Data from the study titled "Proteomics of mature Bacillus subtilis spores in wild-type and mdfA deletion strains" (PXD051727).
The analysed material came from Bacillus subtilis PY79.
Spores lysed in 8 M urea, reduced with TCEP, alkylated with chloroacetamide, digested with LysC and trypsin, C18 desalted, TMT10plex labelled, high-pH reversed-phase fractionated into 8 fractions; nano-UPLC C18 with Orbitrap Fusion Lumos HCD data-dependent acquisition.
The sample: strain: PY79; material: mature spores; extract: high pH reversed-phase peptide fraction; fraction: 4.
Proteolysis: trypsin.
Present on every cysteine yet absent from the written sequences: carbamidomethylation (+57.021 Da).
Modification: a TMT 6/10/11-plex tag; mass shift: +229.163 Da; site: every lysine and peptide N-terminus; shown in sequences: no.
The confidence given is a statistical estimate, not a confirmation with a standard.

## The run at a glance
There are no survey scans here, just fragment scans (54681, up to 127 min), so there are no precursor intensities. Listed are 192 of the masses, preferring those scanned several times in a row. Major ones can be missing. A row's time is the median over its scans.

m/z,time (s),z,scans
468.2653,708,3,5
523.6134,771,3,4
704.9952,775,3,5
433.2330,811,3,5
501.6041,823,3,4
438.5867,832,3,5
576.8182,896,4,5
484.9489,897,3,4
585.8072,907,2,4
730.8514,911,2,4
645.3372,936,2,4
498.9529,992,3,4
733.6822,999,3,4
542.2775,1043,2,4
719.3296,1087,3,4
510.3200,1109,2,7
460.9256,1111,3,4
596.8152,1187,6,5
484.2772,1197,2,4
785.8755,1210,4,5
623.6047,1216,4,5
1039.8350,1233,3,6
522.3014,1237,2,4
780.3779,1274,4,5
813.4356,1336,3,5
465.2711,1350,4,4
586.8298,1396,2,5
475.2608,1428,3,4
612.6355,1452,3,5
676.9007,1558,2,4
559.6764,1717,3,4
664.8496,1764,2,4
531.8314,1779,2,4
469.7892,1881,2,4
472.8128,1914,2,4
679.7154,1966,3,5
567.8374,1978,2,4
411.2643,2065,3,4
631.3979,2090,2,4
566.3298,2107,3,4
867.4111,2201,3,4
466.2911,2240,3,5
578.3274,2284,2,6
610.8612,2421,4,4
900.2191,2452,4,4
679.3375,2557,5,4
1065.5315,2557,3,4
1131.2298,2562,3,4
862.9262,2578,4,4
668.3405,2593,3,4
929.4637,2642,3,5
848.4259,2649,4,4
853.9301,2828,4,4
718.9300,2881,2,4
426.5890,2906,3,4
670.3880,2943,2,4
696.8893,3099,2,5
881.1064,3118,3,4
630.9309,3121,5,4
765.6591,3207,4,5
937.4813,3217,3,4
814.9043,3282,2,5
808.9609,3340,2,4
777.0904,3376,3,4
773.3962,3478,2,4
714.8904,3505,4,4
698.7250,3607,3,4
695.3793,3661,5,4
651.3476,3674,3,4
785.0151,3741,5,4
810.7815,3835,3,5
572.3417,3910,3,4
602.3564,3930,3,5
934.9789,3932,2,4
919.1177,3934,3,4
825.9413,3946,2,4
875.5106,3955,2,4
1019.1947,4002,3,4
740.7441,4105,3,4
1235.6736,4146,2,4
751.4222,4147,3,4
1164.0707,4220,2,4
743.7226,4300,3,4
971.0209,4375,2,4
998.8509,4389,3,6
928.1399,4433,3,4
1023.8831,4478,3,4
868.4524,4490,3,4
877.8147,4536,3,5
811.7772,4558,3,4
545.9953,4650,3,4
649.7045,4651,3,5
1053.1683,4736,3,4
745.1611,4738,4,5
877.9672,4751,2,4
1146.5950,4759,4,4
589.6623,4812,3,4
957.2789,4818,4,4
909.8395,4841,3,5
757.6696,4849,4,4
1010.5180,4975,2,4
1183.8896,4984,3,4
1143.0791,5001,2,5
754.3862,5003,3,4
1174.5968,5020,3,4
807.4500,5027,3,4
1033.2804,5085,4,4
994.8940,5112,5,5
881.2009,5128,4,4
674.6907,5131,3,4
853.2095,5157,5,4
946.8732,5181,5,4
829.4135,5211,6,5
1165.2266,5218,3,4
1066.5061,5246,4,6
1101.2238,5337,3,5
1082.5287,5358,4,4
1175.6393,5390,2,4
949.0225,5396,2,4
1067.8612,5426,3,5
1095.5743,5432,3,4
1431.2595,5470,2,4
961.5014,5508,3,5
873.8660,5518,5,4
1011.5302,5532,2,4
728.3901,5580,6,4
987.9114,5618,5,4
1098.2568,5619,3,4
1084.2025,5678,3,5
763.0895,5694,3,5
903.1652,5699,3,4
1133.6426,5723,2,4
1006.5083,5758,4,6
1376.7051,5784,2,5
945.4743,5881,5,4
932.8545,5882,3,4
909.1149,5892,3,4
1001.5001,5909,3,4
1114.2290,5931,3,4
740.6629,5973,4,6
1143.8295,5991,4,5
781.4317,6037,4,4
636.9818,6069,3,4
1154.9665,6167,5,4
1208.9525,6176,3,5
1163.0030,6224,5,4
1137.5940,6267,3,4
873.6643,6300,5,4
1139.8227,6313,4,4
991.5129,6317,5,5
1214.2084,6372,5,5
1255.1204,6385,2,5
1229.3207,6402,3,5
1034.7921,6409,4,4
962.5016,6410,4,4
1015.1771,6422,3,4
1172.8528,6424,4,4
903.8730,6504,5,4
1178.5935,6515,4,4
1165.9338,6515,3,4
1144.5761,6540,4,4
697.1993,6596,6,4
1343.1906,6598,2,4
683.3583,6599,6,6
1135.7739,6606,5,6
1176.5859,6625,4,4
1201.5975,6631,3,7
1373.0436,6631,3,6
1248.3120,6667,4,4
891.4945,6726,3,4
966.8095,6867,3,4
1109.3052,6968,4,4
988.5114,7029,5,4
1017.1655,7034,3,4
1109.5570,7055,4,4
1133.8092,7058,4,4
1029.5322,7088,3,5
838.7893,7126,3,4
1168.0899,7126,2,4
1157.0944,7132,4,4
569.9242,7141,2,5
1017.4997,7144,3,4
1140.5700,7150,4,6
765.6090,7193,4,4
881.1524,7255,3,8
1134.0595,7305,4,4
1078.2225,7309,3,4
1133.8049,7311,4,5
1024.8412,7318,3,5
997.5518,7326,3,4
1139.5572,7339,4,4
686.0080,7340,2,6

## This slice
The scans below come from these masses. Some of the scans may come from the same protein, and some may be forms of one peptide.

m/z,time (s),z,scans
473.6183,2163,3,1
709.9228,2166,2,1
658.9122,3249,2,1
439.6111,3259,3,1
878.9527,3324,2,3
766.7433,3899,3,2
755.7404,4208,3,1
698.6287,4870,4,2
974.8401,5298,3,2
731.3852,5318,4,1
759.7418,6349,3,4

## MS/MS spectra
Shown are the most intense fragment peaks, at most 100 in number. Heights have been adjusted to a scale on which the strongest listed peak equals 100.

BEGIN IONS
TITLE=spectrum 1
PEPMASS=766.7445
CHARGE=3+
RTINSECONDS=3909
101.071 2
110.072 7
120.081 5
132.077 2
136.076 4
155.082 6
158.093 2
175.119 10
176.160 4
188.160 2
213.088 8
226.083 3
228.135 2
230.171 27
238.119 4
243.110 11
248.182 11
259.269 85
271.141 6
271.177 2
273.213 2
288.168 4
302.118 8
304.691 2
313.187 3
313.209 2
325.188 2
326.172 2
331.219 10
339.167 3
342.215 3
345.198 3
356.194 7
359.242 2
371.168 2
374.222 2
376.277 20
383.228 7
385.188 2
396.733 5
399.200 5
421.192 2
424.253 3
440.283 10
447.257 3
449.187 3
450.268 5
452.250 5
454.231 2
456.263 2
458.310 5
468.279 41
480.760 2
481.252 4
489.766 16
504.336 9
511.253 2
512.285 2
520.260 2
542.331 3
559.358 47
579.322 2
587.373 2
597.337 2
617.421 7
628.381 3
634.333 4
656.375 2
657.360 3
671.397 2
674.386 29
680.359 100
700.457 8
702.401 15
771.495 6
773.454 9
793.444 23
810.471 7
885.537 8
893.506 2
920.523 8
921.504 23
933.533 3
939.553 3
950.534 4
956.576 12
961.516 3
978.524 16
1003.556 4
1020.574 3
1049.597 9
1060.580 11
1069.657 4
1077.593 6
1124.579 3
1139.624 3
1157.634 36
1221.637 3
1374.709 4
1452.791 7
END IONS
Assignment: THPDLQGVPGM(ox)FVN(deam)TVALR (0.99)
Interpreted peaks:
| m/z | ion |
|---|---|
| 101.071 | immonium Q |
| 110.072 | immonium H |
| 120.081 | immonium F |
| 155.082 | internal PG |
| 158.093 | y1-NH3 |
| 175.119 | y1 |
| 213.088 | internal PD |
| 230.171 | intact tag |
| 271.177 | y2-NH3 |
| 302.118 | internal PGM(ox) |
| 326.172 | internal PDL |
| 331.219 | b1 |
| 342.215 | y3-NH3 |
| 359.242 | y3 |
| 440.283 | a2 |
| 449.187 | internal PGM(ox)F |
| 450.268 | b2-H2O |
| 452.250 | b6-H2O^2 |
| 454.231 | internal PDLQ |
| 458.310 | y4 |
| 468.279 | b2 |
| 480.760 | b7-H2O^2 |
| 481.252 | b7-NH3^2 |
| 489.766 | b7^2 |
| 511.253 | internal PDLQG |
| 542.331 | y5-NH3 |
| 559.358 | y5 |
| 656.375 | y6-H2O |
| 657.360 | y6-NH3 |
| 674.386 | y6 |
| 680.359 | b4 |
| 773.454 | y7 |
| 793.444 | b5 |
| 893.506 | a6 |
| 920.523 | y8 |
| 921.504 | b6 |
| 950.534 | a7 |
| 978.524 | b7 |
| 1003.556 | y9-CH4SO |
| 1049.597 | a8 |
| 1060.580 | y10-CH4SO |
| 1077.593 | b8 |
| 1124.579 | y10 |
| 1157.634 | y11-CH4SO |
| 1221.637 | y11 |

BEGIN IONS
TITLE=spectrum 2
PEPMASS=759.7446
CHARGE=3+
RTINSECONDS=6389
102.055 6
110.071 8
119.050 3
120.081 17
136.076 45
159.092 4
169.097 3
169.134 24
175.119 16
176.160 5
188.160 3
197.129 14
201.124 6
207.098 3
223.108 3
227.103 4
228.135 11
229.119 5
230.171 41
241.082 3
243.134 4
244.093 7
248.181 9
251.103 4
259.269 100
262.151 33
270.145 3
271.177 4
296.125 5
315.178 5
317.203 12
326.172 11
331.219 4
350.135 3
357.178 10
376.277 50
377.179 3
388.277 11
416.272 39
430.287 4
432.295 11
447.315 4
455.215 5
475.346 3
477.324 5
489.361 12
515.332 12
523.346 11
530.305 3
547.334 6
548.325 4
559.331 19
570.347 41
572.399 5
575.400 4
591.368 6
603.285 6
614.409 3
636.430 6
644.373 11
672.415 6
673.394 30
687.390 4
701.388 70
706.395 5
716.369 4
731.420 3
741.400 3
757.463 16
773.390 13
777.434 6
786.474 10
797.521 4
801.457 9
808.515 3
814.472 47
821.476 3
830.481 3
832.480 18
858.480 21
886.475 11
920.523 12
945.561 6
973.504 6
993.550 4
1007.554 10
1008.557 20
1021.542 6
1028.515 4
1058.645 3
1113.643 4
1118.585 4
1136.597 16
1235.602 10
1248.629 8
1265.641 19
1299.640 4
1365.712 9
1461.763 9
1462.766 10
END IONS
Assignment: EEDIGLSFDYATALFK (0.90)
Interpreted peaks:
| m/z | ion |
|---|---|
| 102.055 | immonium E |
| 120.081 | immonium F |
| 136.076 | immonium Y |
| 230.171 | intact tag |
| 331.219 | a1 |
| 376.277 | y1 |
| 523.346 | y2 |
| 603.285 | b3 |
| 636.430 | y3 |
| 716.369 | b4 |
| 773.390 | b5 |
| 808.515 | y5 |
| 858.480 | a6 |
| 886.475 | b6 |
| 973.504 | b7 |
| 1235.602 | b9 |

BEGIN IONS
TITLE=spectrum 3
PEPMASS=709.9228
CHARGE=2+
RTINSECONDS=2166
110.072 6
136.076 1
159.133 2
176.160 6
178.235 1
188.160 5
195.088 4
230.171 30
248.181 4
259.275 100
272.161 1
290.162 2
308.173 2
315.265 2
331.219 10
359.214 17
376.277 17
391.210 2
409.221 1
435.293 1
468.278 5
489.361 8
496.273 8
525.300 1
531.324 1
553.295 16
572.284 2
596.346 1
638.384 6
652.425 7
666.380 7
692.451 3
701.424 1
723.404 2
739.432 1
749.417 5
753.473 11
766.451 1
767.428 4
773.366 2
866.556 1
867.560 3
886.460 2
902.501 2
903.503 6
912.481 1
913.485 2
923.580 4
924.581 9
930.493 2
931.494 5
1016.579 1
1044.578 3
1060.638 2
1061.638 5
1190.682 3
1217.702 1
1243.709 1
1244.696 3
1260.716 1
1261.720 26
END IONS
Assignment: EHGITYIK (0.99)
Interpreted peaks:
| m/z | ion |
|---|---|
| 110.072 | immonium H |
| 136.076 | immonium Y |
| 230.171 | intact tag |
| 272.161 | internal GIT |
| 308.173 | internal HGI |
| 331.219 | a1 |
| 359.214 | b1 |
| 376.277 | y1 |
| 409.221 | internal HGIT |
| 468.278 | a2 |
| 489.361 | y2 |
| 496.273 | b2 |
| 525.300 | a3 |
| 553.295 | b3 |
| 638.384 | a4 |
| 652.425 | y3 |
| 666.380 | b4 |
| 739.432 | a5 |
| 749.417 | b5-H2O |
| 753.473 | y4 |
| 767.428 | b5 |
| 866.556 | y5 |
| 902.501 | a6 |
| 912.481 | b6-H2O |
| 923.580 | y6 |
| 930.493 | b6 |
| 1060.638 | y7 |

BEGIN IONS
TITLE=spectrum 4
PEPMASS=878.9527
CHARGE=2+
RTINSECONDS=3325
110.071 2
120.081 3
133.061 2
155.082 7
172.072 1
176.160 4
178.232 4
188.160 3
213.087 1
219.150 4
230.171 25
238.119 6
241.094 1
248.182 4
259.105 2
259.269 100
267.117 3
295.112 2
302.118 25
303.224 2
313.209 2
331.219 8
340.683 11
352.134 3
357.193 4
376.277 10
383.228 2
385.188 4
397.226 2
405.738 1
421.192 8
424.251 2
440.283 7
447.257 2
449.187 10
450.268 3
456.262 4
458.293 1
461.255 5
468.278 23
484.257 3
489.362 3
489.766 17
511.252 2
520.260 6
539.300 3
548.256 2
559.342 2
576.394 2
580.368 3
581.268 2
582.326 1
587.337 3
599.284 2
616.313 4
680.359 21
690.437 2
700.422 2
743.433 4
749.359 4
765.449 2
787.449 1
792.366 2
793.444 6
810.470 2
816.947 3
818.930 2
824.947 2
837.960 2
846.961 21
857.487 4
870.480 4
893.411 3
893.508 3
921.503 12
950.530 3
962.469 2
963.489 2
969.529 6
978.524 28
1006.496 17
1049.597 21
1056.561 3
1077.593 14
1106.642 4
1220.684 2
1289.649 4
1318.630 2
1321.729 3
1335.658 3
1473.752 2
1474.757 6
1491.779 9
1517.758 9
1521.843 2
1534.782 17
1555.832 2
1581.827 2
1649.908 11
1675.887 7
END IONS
Relative to scan 1, the neutral mass is about 541.32 Da lighter. Recurring here: scan 1's b1, b2, b4, b5, b6, b7, b7^2 and b8. Moved by the same mass: that scan's y6 to 133.061 (y1 here).
Assignment: THPDLQGVPGM(ox)FVN (0.98)
Interpreted peaks:
| m/z | ion |
|---|---|
| 110.071 | immonium H |
| 120.081 | immonium F |
| 133.061 | y1 |
| 230.171 | intact tag |
| 302.118 | internal PGM(ox) |
| 303.224 | a1 |
| 331.219 | b1 |
| 352.134 | internal GM(ox)F |
| 440.283 | a2 |
| 449.187 | internal PGM(ox)F |
| 450.268 | b2-H2O |
| 468.278 | b2 |
| 489.766 | b7^2 |
| 511.252 | internal PDLQG |
| 539.300 | b8^2 |
| 548.256 | internal PGM(ox)FV |
| 616.313 | y6-CH4SO |
| 680.359 | b4 |
| 765.449 | a5 |
| 793.444 | b5 |
| 893.508 | a6 |
| 921.503 | b6 |
| 950.530 | a7 |
| 978.524 | b7 |
| 1049.597 | a8 |
| 1077.593 | b8 |

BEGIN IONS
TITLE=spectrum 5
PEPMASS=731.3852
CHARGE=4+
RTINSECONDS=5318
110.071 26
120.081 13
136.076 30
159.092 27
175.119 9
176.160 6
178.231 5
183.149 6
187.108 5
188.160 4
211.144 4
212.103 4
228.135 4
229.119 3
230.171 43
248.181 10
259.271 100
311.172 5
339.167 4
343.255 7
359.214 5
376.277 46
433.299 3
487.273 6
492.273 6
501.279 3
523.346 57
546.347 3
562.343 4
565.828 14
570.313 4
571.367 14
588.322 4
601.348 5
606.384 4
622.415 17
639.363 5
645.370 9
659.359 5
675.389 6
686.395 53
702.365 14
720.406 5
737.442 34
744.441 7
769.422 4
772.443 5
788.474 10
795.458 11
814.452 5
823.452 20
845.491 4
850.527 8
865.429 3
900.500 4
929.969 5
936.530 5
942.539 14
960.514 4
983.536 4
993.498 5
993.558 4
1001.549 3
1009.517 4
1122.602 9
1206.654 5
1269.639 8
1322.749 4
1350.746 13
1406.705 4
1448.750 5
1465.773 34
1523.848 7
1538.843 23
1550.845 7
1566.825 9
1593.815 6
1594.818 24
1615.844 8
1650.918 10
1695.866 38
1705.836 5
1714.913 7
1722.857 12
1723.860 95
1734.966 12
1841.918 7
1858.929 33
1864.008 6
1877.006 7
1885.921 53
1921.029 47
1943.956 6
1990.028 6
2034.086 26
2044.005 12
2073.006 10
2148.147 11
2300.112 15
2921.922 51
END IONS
Assignment: EQTNYQKDEEYWLDVFK (0.99)
Interpreted peaks:
| m/z | ion |
|---|---|
| 120.081 | immonium F |
| 136.076 | immonium Y |
| 159.092 | immonium W |
| 230.171 | intact tag |
| 359.214 | b1 |
| 376.277 | y1 |
| 487.273 | b2 |
| 523.346 | y2 |
| 570.313 | b3-H2O |
| 588.322 | b3 |
| 622.415 | y3 |
| 702.365 | b4 |
| 737.442 | y4 |
| 850.527 | y5 |
| 865.429 | b5 |
| 1322.749 | a7 |
| 1350.746 | b7 |
| 1448.750 | b8-NH3 |
| 1465.773 | b8 |
| 1566.825 | a9 |
| 1594.818 | b9 |
| 1695.866 | a10 |
| 1705.836 | b10-H2O |
| 1723.860 | b10 |
| 2073.006 | b12 |

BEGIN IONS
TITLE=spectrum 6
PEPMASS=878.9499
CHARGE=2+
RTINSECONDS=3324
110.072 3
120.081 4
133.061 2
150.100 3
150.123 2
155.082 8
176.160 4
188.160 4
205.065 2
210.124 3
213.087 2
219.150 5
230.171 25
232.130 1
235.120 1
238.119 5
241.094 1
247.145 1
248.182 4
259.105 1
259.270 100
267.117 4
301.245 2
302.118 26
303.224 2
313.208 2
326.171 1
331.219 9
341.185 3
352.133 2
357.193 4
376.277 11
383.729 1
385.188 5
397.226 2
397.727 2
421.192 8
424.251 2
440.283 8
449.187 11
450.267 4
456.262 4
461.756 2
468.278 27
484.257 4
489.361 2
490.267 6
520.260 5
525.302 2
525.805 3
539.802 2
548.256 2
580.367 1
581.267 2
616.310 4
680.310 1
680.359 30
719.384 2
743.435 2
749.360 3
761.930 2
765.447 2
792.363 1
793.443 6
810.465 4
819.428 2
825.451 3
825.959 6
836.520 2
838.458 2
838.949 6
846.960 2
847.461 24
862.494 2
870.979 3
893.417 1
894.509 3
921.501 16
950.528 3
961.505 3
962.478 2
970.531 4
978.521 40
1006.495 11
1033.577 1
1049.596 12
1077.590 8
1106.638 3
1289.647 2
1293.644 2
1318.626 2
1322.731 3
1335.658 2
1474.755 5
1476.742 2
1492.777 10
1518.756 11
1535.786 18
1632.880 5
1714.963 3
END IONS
Same precursor as scan 4 and at about the same time. The peaks in common include that scan's b1, b2, b4, b5, b6, b7, b8 and y1.
Assignment: THPDLQGVPGM(ox)FVN (0.98)
Interpreted peaks:
| m/z | ion |
|---|---|
| 110.072 | immonium H |
| 120.081 | immonium F |
| 133.061 | y1 |
| 230.171 | intact tag |
| 232.130 | y2 |
| 302.118 | internal PGM(ox) |
| 303.224 | a1 |
| 326.171 | internal PDL |
| 331.219 | b1 |
| 352.133 | internal GM(ox)F |
| 440.283 | a2 |
| 449.187 | internal PGM(ox)F |
| 450.267 | b2-H2O |
| 468.278 | b2 |
| 548.256 | internal PGM(ox)FV |
| 616.310 | y6-CH4SO |
| 680.310 | y6 |
| 680.359 | b4 |
| 765.447 | a5 |
| 793.443 | b5 |
| 921.501 | b6 |
| 950.528 | a7 |
| 961.505 | b7-NH3 |
| 978.521 | b7 |
| 1049.596 | a8 |
| 1077.590 | b8 |

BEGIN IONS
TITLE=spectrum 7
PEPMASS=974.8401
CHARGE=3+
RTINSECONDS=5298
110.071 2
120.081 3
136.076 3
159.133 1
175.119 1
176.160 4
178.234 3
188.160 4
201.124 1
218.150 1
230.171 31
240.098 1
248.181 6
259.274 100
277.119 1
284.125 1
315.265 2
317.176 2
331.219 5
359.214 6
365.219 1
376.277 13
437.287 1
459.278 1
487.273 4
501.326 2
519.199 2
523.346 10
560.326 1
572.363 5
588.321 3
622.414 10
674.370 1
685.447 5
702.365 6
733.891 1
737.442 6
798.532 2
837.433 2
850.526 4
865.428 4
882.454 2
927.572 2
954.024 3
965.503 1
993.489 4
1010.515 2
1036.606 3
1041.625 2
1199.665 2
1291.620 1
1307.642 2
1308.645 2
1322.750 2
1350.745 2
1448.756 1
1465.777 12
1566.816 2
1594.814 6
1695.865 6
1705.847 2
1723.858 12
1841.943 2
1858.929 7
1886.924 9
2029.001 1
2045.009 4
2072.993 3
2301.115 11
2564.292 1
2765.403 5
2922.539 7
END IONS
The same neutral mass as scan 5, in a different charge state and at about the same time. Recurring here: that scan's b9, b10, b12, y1, y2, y3, y4 and y5.
Assignment: EQTNYQKDEEYWLDVFK (0.99)
Interpreted peaks:
| m/z | ion |
|---|---|
| 120.081 | immonium F |
| 136.076 | immonium Y |
| 230.171 | intact tag |
| 331.219 | a1 |
| 359.214 | b1 |
| 376.277 | y1 |
| 459.278 | a2 |
| 487.273 | b2 |
| 523.346 | y2 |
| 560.326 | a3 |
| 588.321 | b3 |
| 622.414 | y3 |
| 674.370 | a4 |
| 702.365 | b4 |
| 737.442 | y4 |
| 837.433 | a5 |
| 850.526 | y5 |
| 865.428 | b5 |
| 993.489 | b6 |
| 1036.606 | y6 |
| 1199.665 | y7 |
| 1322.750 | a7 |
| 1350.745 | b7 |
| 1448.756 | b8-NH3 |
| 1465.777 | b8 |
| 1566.816 | a9 |
| 1594.814 | b9 |
| 1695.865 | a10 |
| 1705.847 | b10-H2O |
| 1723.858 | b10 |
| 1858.929 | a11 |
| 1886.924 | b11 |
| 2045.009 | a12 |
| 2072.993 | b12 |
| 2301.115 | b14 |
| 2922.539 | prec |

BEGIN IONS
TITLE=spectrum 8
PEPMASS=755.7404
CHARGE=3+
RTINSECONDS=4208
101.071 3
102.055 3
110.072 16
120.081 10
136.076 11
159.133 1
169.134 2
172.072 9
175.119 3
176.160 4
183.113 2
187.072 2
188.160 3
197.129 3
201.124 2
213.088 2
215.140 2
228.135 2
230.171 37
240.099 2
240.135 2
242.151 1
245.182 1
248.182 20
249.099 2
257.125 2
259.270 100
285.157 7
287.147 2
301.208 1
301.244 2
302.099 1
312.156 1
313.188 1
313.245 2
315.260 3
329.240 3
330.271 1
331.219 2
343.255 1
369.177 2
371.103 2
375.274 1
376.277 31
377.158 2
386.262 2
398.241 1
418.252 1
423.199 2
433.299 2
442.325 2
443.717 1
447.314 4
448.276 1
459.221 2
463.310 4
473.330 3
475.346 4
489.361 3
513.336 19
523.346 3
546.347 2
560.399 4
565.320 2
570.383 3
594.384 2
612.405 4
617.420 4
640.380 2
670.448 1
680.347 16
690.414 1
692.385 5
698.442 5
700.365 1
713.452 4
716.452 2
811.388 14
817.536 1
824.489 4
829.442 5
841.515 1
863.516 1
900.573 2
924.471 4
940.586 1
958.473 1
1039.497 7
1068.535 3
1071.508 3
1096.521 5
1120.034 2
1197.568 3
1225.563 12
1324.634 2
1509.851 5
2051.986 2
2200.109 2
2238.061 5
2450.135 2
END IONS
Assignment: TSFDMIDGEVVQTVHK with an M+1 precursor (0.99)
Interpreted peaks:
| m/z | ion |
|---|---|
| 101.071 | immonium Q |
| 102.055 | immonium E |
| 110.072 | immonium H |
| 120.081 | immonium F |
| 230.171 | intact tag |
| 302.099 | internal DGE |
| 331.219 | b1 |
| 376.277 | y1 |
| 418.252 | b2 |
| 513.336 | y2 |
| 565.320 | b3 |
| 612.405 | y3 |
| 680.347 | b4 |
| 713.452 | y4 |
| 811.388 | b5 |
| 824.489 | y5-NH3 |
| 841.515 | y5 |
| 924.471 | b6 |
| 940.586 | y6 |
| 1039.497 | b7 |
| 1096.521 | b8 |
| 1197.568 | a9 |
| 1225.563 | b9 |
| 1324.634 | b10 |

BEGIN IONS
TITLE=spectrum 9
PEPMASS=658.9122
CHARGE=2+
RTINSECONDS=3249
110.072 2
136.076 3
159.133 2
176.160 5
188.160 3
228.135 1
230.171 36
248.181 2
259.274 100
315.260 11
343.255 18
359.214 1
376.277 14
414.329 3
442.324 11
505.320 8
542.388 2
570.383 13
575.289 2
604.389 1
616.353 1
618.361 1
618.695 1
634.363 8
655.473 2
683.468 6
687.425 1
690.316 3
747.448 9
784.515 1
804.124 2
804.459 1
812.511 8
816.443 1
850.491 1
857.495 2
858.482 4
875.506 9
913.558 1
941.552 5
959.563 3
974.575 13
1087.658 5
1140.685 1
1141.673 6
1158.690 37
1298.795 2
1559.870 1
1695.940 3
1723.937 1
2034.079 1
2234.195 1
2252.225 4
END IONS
Assignment: LVQLEEK (0.99)
Interpreted peaks:
| m/z | ion |
|---|---|
| 230.171 | intact tag |
| 315.260 | a1 |
| 343.255 | b1 |
| 376.277 | y1 |
| 414.329 | a2 |
| 442.324 | b2 |
| 505.320 | y2 |
| 542.388 | a3 |
| 570.383 | b3 |
| 616.353 | y3-H2O |
| 634.363 | y3 |
| 655.473 | a4 |
| 683.468 | b4 |
| 747.448 | y4 |
| 784.515 | a5 |
| 812.511 | b5 |
| 857.495 | y5-H2O |
| 858.482 | y5-NH3 |
| 875.506 | y5 |
| 913.558 | a6 |
| 941.552 | b6 |
| 974.575 | y6 |

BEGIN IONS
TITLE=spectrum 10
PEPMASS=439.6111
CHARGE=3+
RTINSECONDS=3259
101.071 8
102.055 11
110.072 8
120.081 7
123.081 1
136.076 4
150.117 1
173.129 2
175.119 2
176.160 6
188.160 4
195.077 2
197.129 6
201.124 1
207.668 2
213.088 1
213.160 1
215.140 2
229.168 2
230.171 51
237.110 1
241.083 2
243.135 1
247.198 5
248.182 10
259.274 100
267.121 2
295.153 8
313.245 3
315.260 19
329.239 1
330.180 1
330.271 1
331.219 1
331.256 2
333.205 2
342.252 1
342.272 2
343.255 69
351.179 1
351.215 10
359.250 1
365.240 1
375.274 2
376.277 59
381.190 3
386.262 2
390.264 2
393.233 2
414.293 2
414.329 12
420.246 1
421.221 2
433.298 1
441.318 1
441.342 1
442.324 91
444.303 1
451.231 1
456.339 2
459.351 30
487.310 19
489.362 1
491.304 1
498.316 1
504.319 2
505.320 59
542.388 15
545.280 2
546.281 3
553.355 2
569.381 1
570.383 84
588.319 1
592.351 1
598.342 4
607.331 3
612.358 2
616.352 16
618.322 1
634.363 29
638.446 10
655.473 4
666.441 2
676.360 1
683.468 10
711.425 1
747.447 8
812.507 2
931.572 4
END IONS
Same neutral mass as scan 9, in a different charge state and at about the same time. The peaks in common include scan 9's b2, b3, b4, b5, y1, y2, y3 and y4.
Assignment: LVQLEEK (0.99)
Interpreted peaks:
| m/z | ion |
|---|---|
| 101.071 | immonium Q |
| 102.055 | immonium E |
| 215.140 | internal LE-CO |
| 230.171 | intact tag |
| 243.135 | internal LE |
| 315.260 | a1 |
| 343.255 | b1 |
| 359.250 | y1-NH3 |
| 376.277 | y1 |
| 414.329 | a2 |
| 442.324 | b2 |
| 487.310 | y2-H2O |
| 505.320 | y2 |
| 542.388 | a3 |
| 553.355 | b3-NH3 |
| 570.383 | b3 |
| 616.352 | y3-H2O |
| 634.363 | y3 |
| 655.473 | a4 |
| 666.441 | b4-NH3 |
| 683.468 | b4 |
| 747.447 | y4 |
| 812.507 | b5 |

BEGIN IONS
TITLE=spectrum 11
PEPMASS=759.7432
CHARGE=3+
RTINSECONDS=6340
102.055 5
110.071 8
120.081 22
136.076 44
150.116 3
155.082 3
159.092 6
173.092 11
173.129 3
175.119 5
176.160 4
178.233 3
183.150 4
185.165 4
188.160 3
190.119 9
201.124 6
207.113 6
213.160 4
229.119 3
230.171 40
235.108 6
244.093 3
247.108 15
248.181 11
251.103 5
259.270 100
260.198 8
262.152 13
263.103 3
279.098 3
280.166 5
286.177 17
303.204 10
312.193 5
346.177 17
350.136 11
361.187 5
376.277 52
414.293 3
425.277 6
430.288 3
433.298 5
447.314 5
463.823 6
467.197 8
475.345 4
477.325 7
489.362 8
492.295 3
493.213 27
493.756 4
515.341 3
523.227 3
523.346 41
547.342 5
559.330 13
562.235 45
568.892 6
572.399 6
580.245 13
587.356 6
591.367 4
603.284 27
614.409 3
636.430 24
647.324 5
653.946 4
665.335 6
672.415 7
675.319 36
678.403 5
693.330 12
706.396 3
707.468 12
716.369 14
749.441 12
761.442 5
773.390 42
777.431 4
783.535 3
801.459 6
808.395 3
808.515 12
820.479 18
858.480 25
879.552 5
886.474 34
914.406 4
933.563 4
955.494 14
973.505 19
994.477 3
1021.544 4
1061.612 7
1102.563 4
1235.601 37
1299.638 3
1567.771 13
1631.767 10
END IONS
Same precursor as scan 2. Recurring here: that scan's b5, b6, b7, b9, y1, y2, y3 and y5.
Assignment: EEDIGLSFDYATALFK (0.99)
Interpreted peaks:
| m/z | ion |
|---|---|
| 102.055 | immonium E |
| 120.081 | immonium F |
| 136.076 | immonium Y |
| 230.171 | intact tag |
| 286.177 | internal TAL |
| 350.136 | internal SFD |
| 376.277 | y1 |
| 523.346 | y2 |
| 603.284 | b3 |
| 636.430 | y3 |
| 707.468 | y4 |
| 716.369 | b4 |
| 773.390 | b5 |
| 808.515 | y5 |
| 858.480 | a6 |
| 879.552 | y6 |
| 886.474 | b6 |
| 955.494 | b7-H2O |
| 973.505 | b7 |
| 1102.563 | b8-H2O |
| 1235.601 | b9 |

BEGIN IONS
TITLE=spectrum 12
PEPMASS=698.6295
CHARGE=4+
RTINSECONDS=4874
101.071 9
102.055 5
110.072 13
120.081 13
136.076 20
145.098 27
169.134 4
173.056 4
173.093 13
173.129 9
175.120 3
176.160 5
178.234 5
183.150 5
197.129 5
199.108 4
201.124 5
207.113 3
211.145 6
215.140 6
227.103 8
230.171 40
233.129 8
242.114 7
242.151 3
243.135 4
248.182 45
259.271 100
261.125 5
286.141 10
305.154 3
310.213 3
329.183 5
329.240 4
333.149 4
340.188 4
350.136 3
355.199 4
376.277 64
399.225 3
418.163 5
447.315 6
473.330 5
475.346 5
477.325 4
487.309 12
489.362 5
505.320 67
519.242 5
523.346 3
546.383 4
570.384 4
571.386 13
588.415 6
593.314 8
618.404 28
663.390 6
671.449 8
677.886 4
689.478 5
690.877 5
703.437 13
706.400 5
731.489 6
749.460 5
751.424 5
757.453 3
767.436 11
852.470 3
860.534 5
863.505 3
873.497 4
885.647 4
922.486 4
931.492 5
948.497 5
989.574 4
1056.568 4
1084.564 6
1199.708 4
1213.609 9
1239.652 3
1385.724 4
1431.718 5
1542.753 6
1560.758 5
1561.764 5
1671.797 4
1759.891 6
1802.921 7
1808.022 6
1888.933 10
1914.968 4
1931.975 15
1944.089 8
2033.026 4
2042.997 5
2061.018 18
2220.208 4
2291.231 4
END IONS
Assignment: TASLQAFEHQSYPLEELIEK (0.90)
Interpreted peaks:
| m/z | ion |
|---|---|
| 101.071 | immonium Q |
| 102.055 | immonium E |
| 110.072 | immonium H |
| 120.081 | immonium F |
| 136.076 | immonium Y |
| 230.171 | intact tag |
| 329.183 | internal SLQ |
| 340.188 | internal PLE |
| 376.277 | y1 |
| 487.309 | y2-H2O |
| 505.320 | y2 |
| 618.404 | y3 |
| 731.489 | y4 |
| 860.534 | y5 |
| 922.486 | y13^2 |
| 989.574 | y6 |
| 1199.708 | y8 |
| 1802.921 | b14 |
| 1931.975 | b15 |
| 2033.026 | a16 |
| 2042.997 | b16-H2O |
| 2061.018 | b16 |

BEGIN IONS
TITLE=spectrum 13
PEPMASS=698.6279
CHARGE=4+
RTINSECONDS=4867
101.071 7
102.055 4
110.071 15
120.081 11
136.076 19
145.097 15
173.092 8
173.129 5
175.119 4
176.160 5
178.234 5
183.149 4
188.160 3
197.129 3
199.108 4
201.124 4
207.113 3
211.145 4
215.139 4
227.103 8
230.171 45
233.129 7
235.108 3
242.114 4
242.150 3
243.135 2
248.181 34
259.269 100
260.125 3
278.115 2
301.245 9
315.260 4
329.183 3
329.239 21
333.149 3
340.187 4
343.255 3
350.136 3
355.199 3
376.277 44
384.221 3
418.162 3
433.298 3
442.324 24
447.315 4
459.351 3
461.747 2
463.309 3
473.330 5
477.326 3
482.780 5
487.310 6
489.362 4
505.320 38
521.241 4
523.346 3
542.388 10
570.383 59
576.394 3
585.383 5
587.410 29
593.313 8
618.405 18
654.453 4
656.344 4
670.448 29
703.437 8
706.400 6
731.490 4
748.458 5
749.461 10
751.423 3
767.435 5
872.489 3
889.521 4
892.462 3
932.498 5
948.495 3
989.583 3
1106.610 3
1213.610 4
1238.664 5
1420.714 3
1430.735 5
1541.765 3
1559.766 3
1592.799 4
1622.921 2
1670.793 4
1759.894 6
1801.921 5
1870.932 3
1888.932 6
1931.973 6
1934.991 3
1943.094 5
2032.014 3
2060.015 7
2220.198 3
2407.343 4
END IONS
Same precursor as scan 12 and at about the same time. The peaks in common include scan 12's b15, y1, y2, y3, y4 and y6.
Assignment: TASLQAFEHQSYPLEELIEK (0.90)
Interpreted peaks:
| m/z | ion |
|---|---|
| 101.071 | immonium Q |
| 102.055 | immonium E |
| 110.071 | immonium H |
| 120.081 | immonium F |
| 136.076 | immonium Y |
| 230.171 | intact tag |
| 376.277 | y1 |
| 487.310 | y2-H2O |
| 505.320 | y2 |
| 618.405 | y3 |
| 731.490 | y4 |
| 989.583 | y6 |
| 1592.799 | b12 |
| 1931.973 | b15 |

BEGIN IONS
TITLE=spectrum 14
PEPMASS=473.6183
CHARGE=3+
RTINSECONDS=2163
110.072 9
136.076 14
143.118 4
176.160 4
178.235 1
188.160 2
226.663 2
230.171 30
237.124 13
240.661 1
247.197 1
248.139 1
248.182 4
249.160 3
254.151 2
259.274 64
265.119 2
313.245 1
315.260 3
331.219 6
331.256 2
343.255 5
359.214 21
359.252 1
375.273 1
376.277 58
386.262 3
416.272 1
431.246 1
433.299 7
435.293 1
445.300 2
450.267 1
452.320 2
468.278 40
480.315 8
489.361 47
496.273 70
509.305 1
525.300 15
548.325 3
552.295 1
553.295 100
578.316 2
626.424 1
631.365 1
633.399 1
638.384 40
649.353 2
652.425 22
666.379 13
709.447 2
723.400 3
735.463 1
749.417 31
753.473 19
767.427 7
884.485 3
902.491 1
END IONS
Same neutral mass as scan 3, at another charge and at about the same time. Shared peaks include scan 3's b2, b3, b4, b5, y1, y2, y3 and y4.
Assignment: EHGITYIK (0.99)
Interpreted peaks:
| m/z | ion |
|---|---|
| 110.072 | immonium H |
| 136.076 | immonium Y |
| 230.171 | intact tag |
| 237.124 | internal TY-CO |
| 265.119 | internal TY |
| 331.219 | a1 |
| 359.214 | b1 |
| 359.252 | y1-NH3 |
| 376.277 | y1 |
| 468.278 | a2 |
| 489.361 | y2 |
| 496.273 | b2 |
| 525.300 | a3 |
| 553.295 | b3 |
| 638.384 | a4 |
| 652.425 | y3 |
| 666.379 | b4 |
| 735.463 | y4-H2O |
| 749.417 | b5-H2O |
| 753.473 | y4 |
| 767.427 | b5 |

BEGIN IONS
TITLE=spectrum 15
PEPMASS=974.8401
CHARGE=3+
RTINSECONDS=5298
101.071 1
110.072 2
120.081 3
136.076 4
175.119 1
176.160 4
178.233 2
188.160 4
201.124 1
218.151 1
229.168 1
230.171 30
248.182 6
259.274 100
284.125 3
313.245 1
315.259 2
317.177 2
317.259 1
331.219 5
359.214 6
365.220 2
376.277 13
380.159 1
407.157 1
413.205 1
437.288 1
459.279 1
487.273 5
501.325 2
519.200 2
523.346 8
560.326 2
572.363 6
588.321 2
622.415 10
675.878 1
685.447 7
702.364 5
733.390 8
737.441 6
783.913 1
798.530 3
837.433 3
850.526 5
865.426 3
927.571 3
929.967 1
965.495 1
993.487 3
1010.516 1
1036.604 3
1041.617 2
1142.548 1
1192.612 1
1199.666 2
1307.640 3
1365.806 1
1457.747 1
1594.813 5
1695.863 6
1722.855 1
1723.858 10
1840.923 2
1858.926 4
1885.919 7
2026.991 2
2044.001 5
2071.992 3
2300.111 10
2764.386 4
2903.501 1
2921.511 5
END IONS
The same precursor as scan 7 and at about the same time. Recurring here: that scan's b10, y1, y2, y3, y4, y5, y6 and y7.
Assignment: EQTNYQKDEEYWLDVFK (0.99)
Interpreted peaks:
| m/z | ion |
|---|---|
| 101.071 | immonium Q |
| 120.081 | immonium F |
| 136.076 | immonium Y |
| 230.171 | intact tag |
| 331.219 | a1 |
| 359.214 | b1 |
| 376.277 | y1 |
| 459.279 | a2 |
| 487.273 | b2 |
| 523.346 | y2 |
| 560.326 | a3 |
| 588.321 | b3 |
| 622.415 | y3 |
| 675.878 | b7^2 |
| 702.364 | b4 |
| 733.390 | b8^2 |
| 737.441 | y4 |
| 837.433 | a5 |
| 850.526 | y5 |
| 865.426 | b5 |
| 965.495 | a6 |
| 993.487 | b6 |
| 1036.604 | y6 |
| 1142.548 | b14-NH3^2 |
| 1199.666 | y7 |
| 1457.747 | y9 |
| 1594.813 | b9 |
| 1695.863 | a10 |
| 1723.858 | b10 |

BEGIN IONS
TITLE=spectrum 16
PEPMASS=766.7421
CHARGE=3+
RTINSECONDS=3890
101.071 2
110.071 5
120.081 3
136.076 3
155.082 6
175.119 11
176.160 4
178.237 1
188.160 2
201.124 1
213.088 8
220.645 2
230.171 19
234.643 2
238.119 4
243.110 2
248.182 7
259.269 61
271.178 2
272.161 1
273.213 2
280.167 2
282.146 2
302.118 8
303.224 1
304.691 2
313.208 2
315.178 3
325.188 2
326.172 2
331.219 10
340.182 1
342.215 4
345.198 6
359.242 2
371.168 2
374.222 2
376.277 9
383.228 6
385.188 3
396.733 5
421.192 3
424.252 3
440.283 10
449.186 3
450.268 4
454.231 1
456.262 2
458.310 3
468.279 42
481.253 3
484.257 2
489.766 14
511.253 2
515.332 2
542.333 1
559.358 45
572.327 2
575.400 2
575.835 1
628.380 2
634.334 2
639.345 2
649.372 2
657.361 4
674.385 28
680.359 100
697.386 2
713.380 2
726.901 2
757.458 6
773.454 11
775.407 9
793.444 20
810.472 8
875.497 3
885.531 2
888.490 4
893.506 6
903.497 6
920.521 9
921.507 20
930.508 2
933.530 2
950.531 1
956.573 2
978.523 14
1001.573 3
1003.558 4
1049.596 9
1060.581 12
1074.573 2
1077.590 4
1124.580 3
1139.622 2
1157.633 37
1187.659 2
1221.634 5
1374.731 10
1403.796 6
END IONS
The same precursor as scan 1 and at about the same time. Shared peaks include that scan's y3, y4, y5, y6, y7, y8, y10 and y11.
Assignment: THPDLQGVPGM(ox)FVN(deam)TVALR (0.99)
Interpreted peaks:
| m/z | ion |
|---|---|
| 101.071 | immonium Q |
| 110.071 | immonium H |
| 120.081 | immonium F |
| 155.082 | internal PG |
| 175.119 | y1 |
| 201.124 | internal TV |
| 213.088 | internal PD |
| 230.171 | intact tag |
| 234.643 | b2^2 |
| 271.178 | y2-NH3 |
| 272.161 | internal TVA |
| 302.118 | internal PGM(ox) |
| 303.224 | a1 |
| 326.172 | internal PDL |
| 331.219 | b1 |
| 342.215 | y3-NH3 |
| 359.242 | y3 |
| 440.283 | a2 |
| 449.186 | internal PGM(ox)F |
| 450.268 | b2-H2O |
| 454.231 | internal PDLQ |
| 458.310 | y4 |
| 468.279 | b2 |
| 481.253 | b7-NH3^2 |
| 489.766 | b7^2 |
| 511.253 | internal PDLQG |
| 542.333 | y5-NH3 |
| 559.358 | y5 |
| 657.361 | y6-NH3 |
| 674.385 | y6 |
| 680.359 | b4 |
| 773.454 | y7 |
| 793.444 | b5 |
| 893.506 | a6 |
| 903.497 | b6-H2O |
| 920.521 | y8 |
| 921.507 | b6 |
| 950.531 | a7 |
| 978.523 | b7 |
| 1003.558 | y9-CH4SO |
| 1049.596 | a8 |
| 1060.581 | y10-CH4SO |
| 1077.590 | b8 |
| 1124.580 | y10 |
| 1157.633 | y11-CH4SO |
| 1221.634 | y11 |

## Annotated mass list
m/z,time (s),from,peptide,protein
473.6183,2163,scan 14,EHGITYIK,srfAB
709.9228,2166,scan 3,EHGITYIK,srfAB
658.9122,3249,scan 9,LVQLEEK,srfAB
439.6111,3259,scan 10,LVQLEEK,srfAB
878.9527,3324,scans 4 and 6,THPDLQGVPGM(ox)FVN,srfAB
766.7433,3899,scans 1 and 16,THPDLQGVPGM(ox)FVN(deam)TVALR,srfAB
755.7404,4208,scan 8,TSFDMIDGEVVQTVHK with an M+1 precursor,srfAB
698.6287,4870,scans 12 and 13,TASLQAFEHQSYPLEELIEK,srfAB
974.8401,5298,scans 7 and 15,EQTNYQKDEEYWLDVFK,srfAB
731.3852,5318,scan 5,EQTNYQKDEEYWLDVFK,srfAB
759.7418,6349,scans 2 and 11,EEDIGLSFDYATALFK,srfAB

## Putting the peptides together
- Scans 1, 2, 3, 4, 5, 6, 7, 8, 9, 10, 11, 12, 13, 14, 15 and 16: 8 peptides of Surfactin synthase subunit 2 (srfAB, Q04747). These scans cover residues 1113-1128, 1167-1173, 1223-1239, 1318-1336, 1354-1373, 1429-1444 and 1726-1733 of its 3583 residues.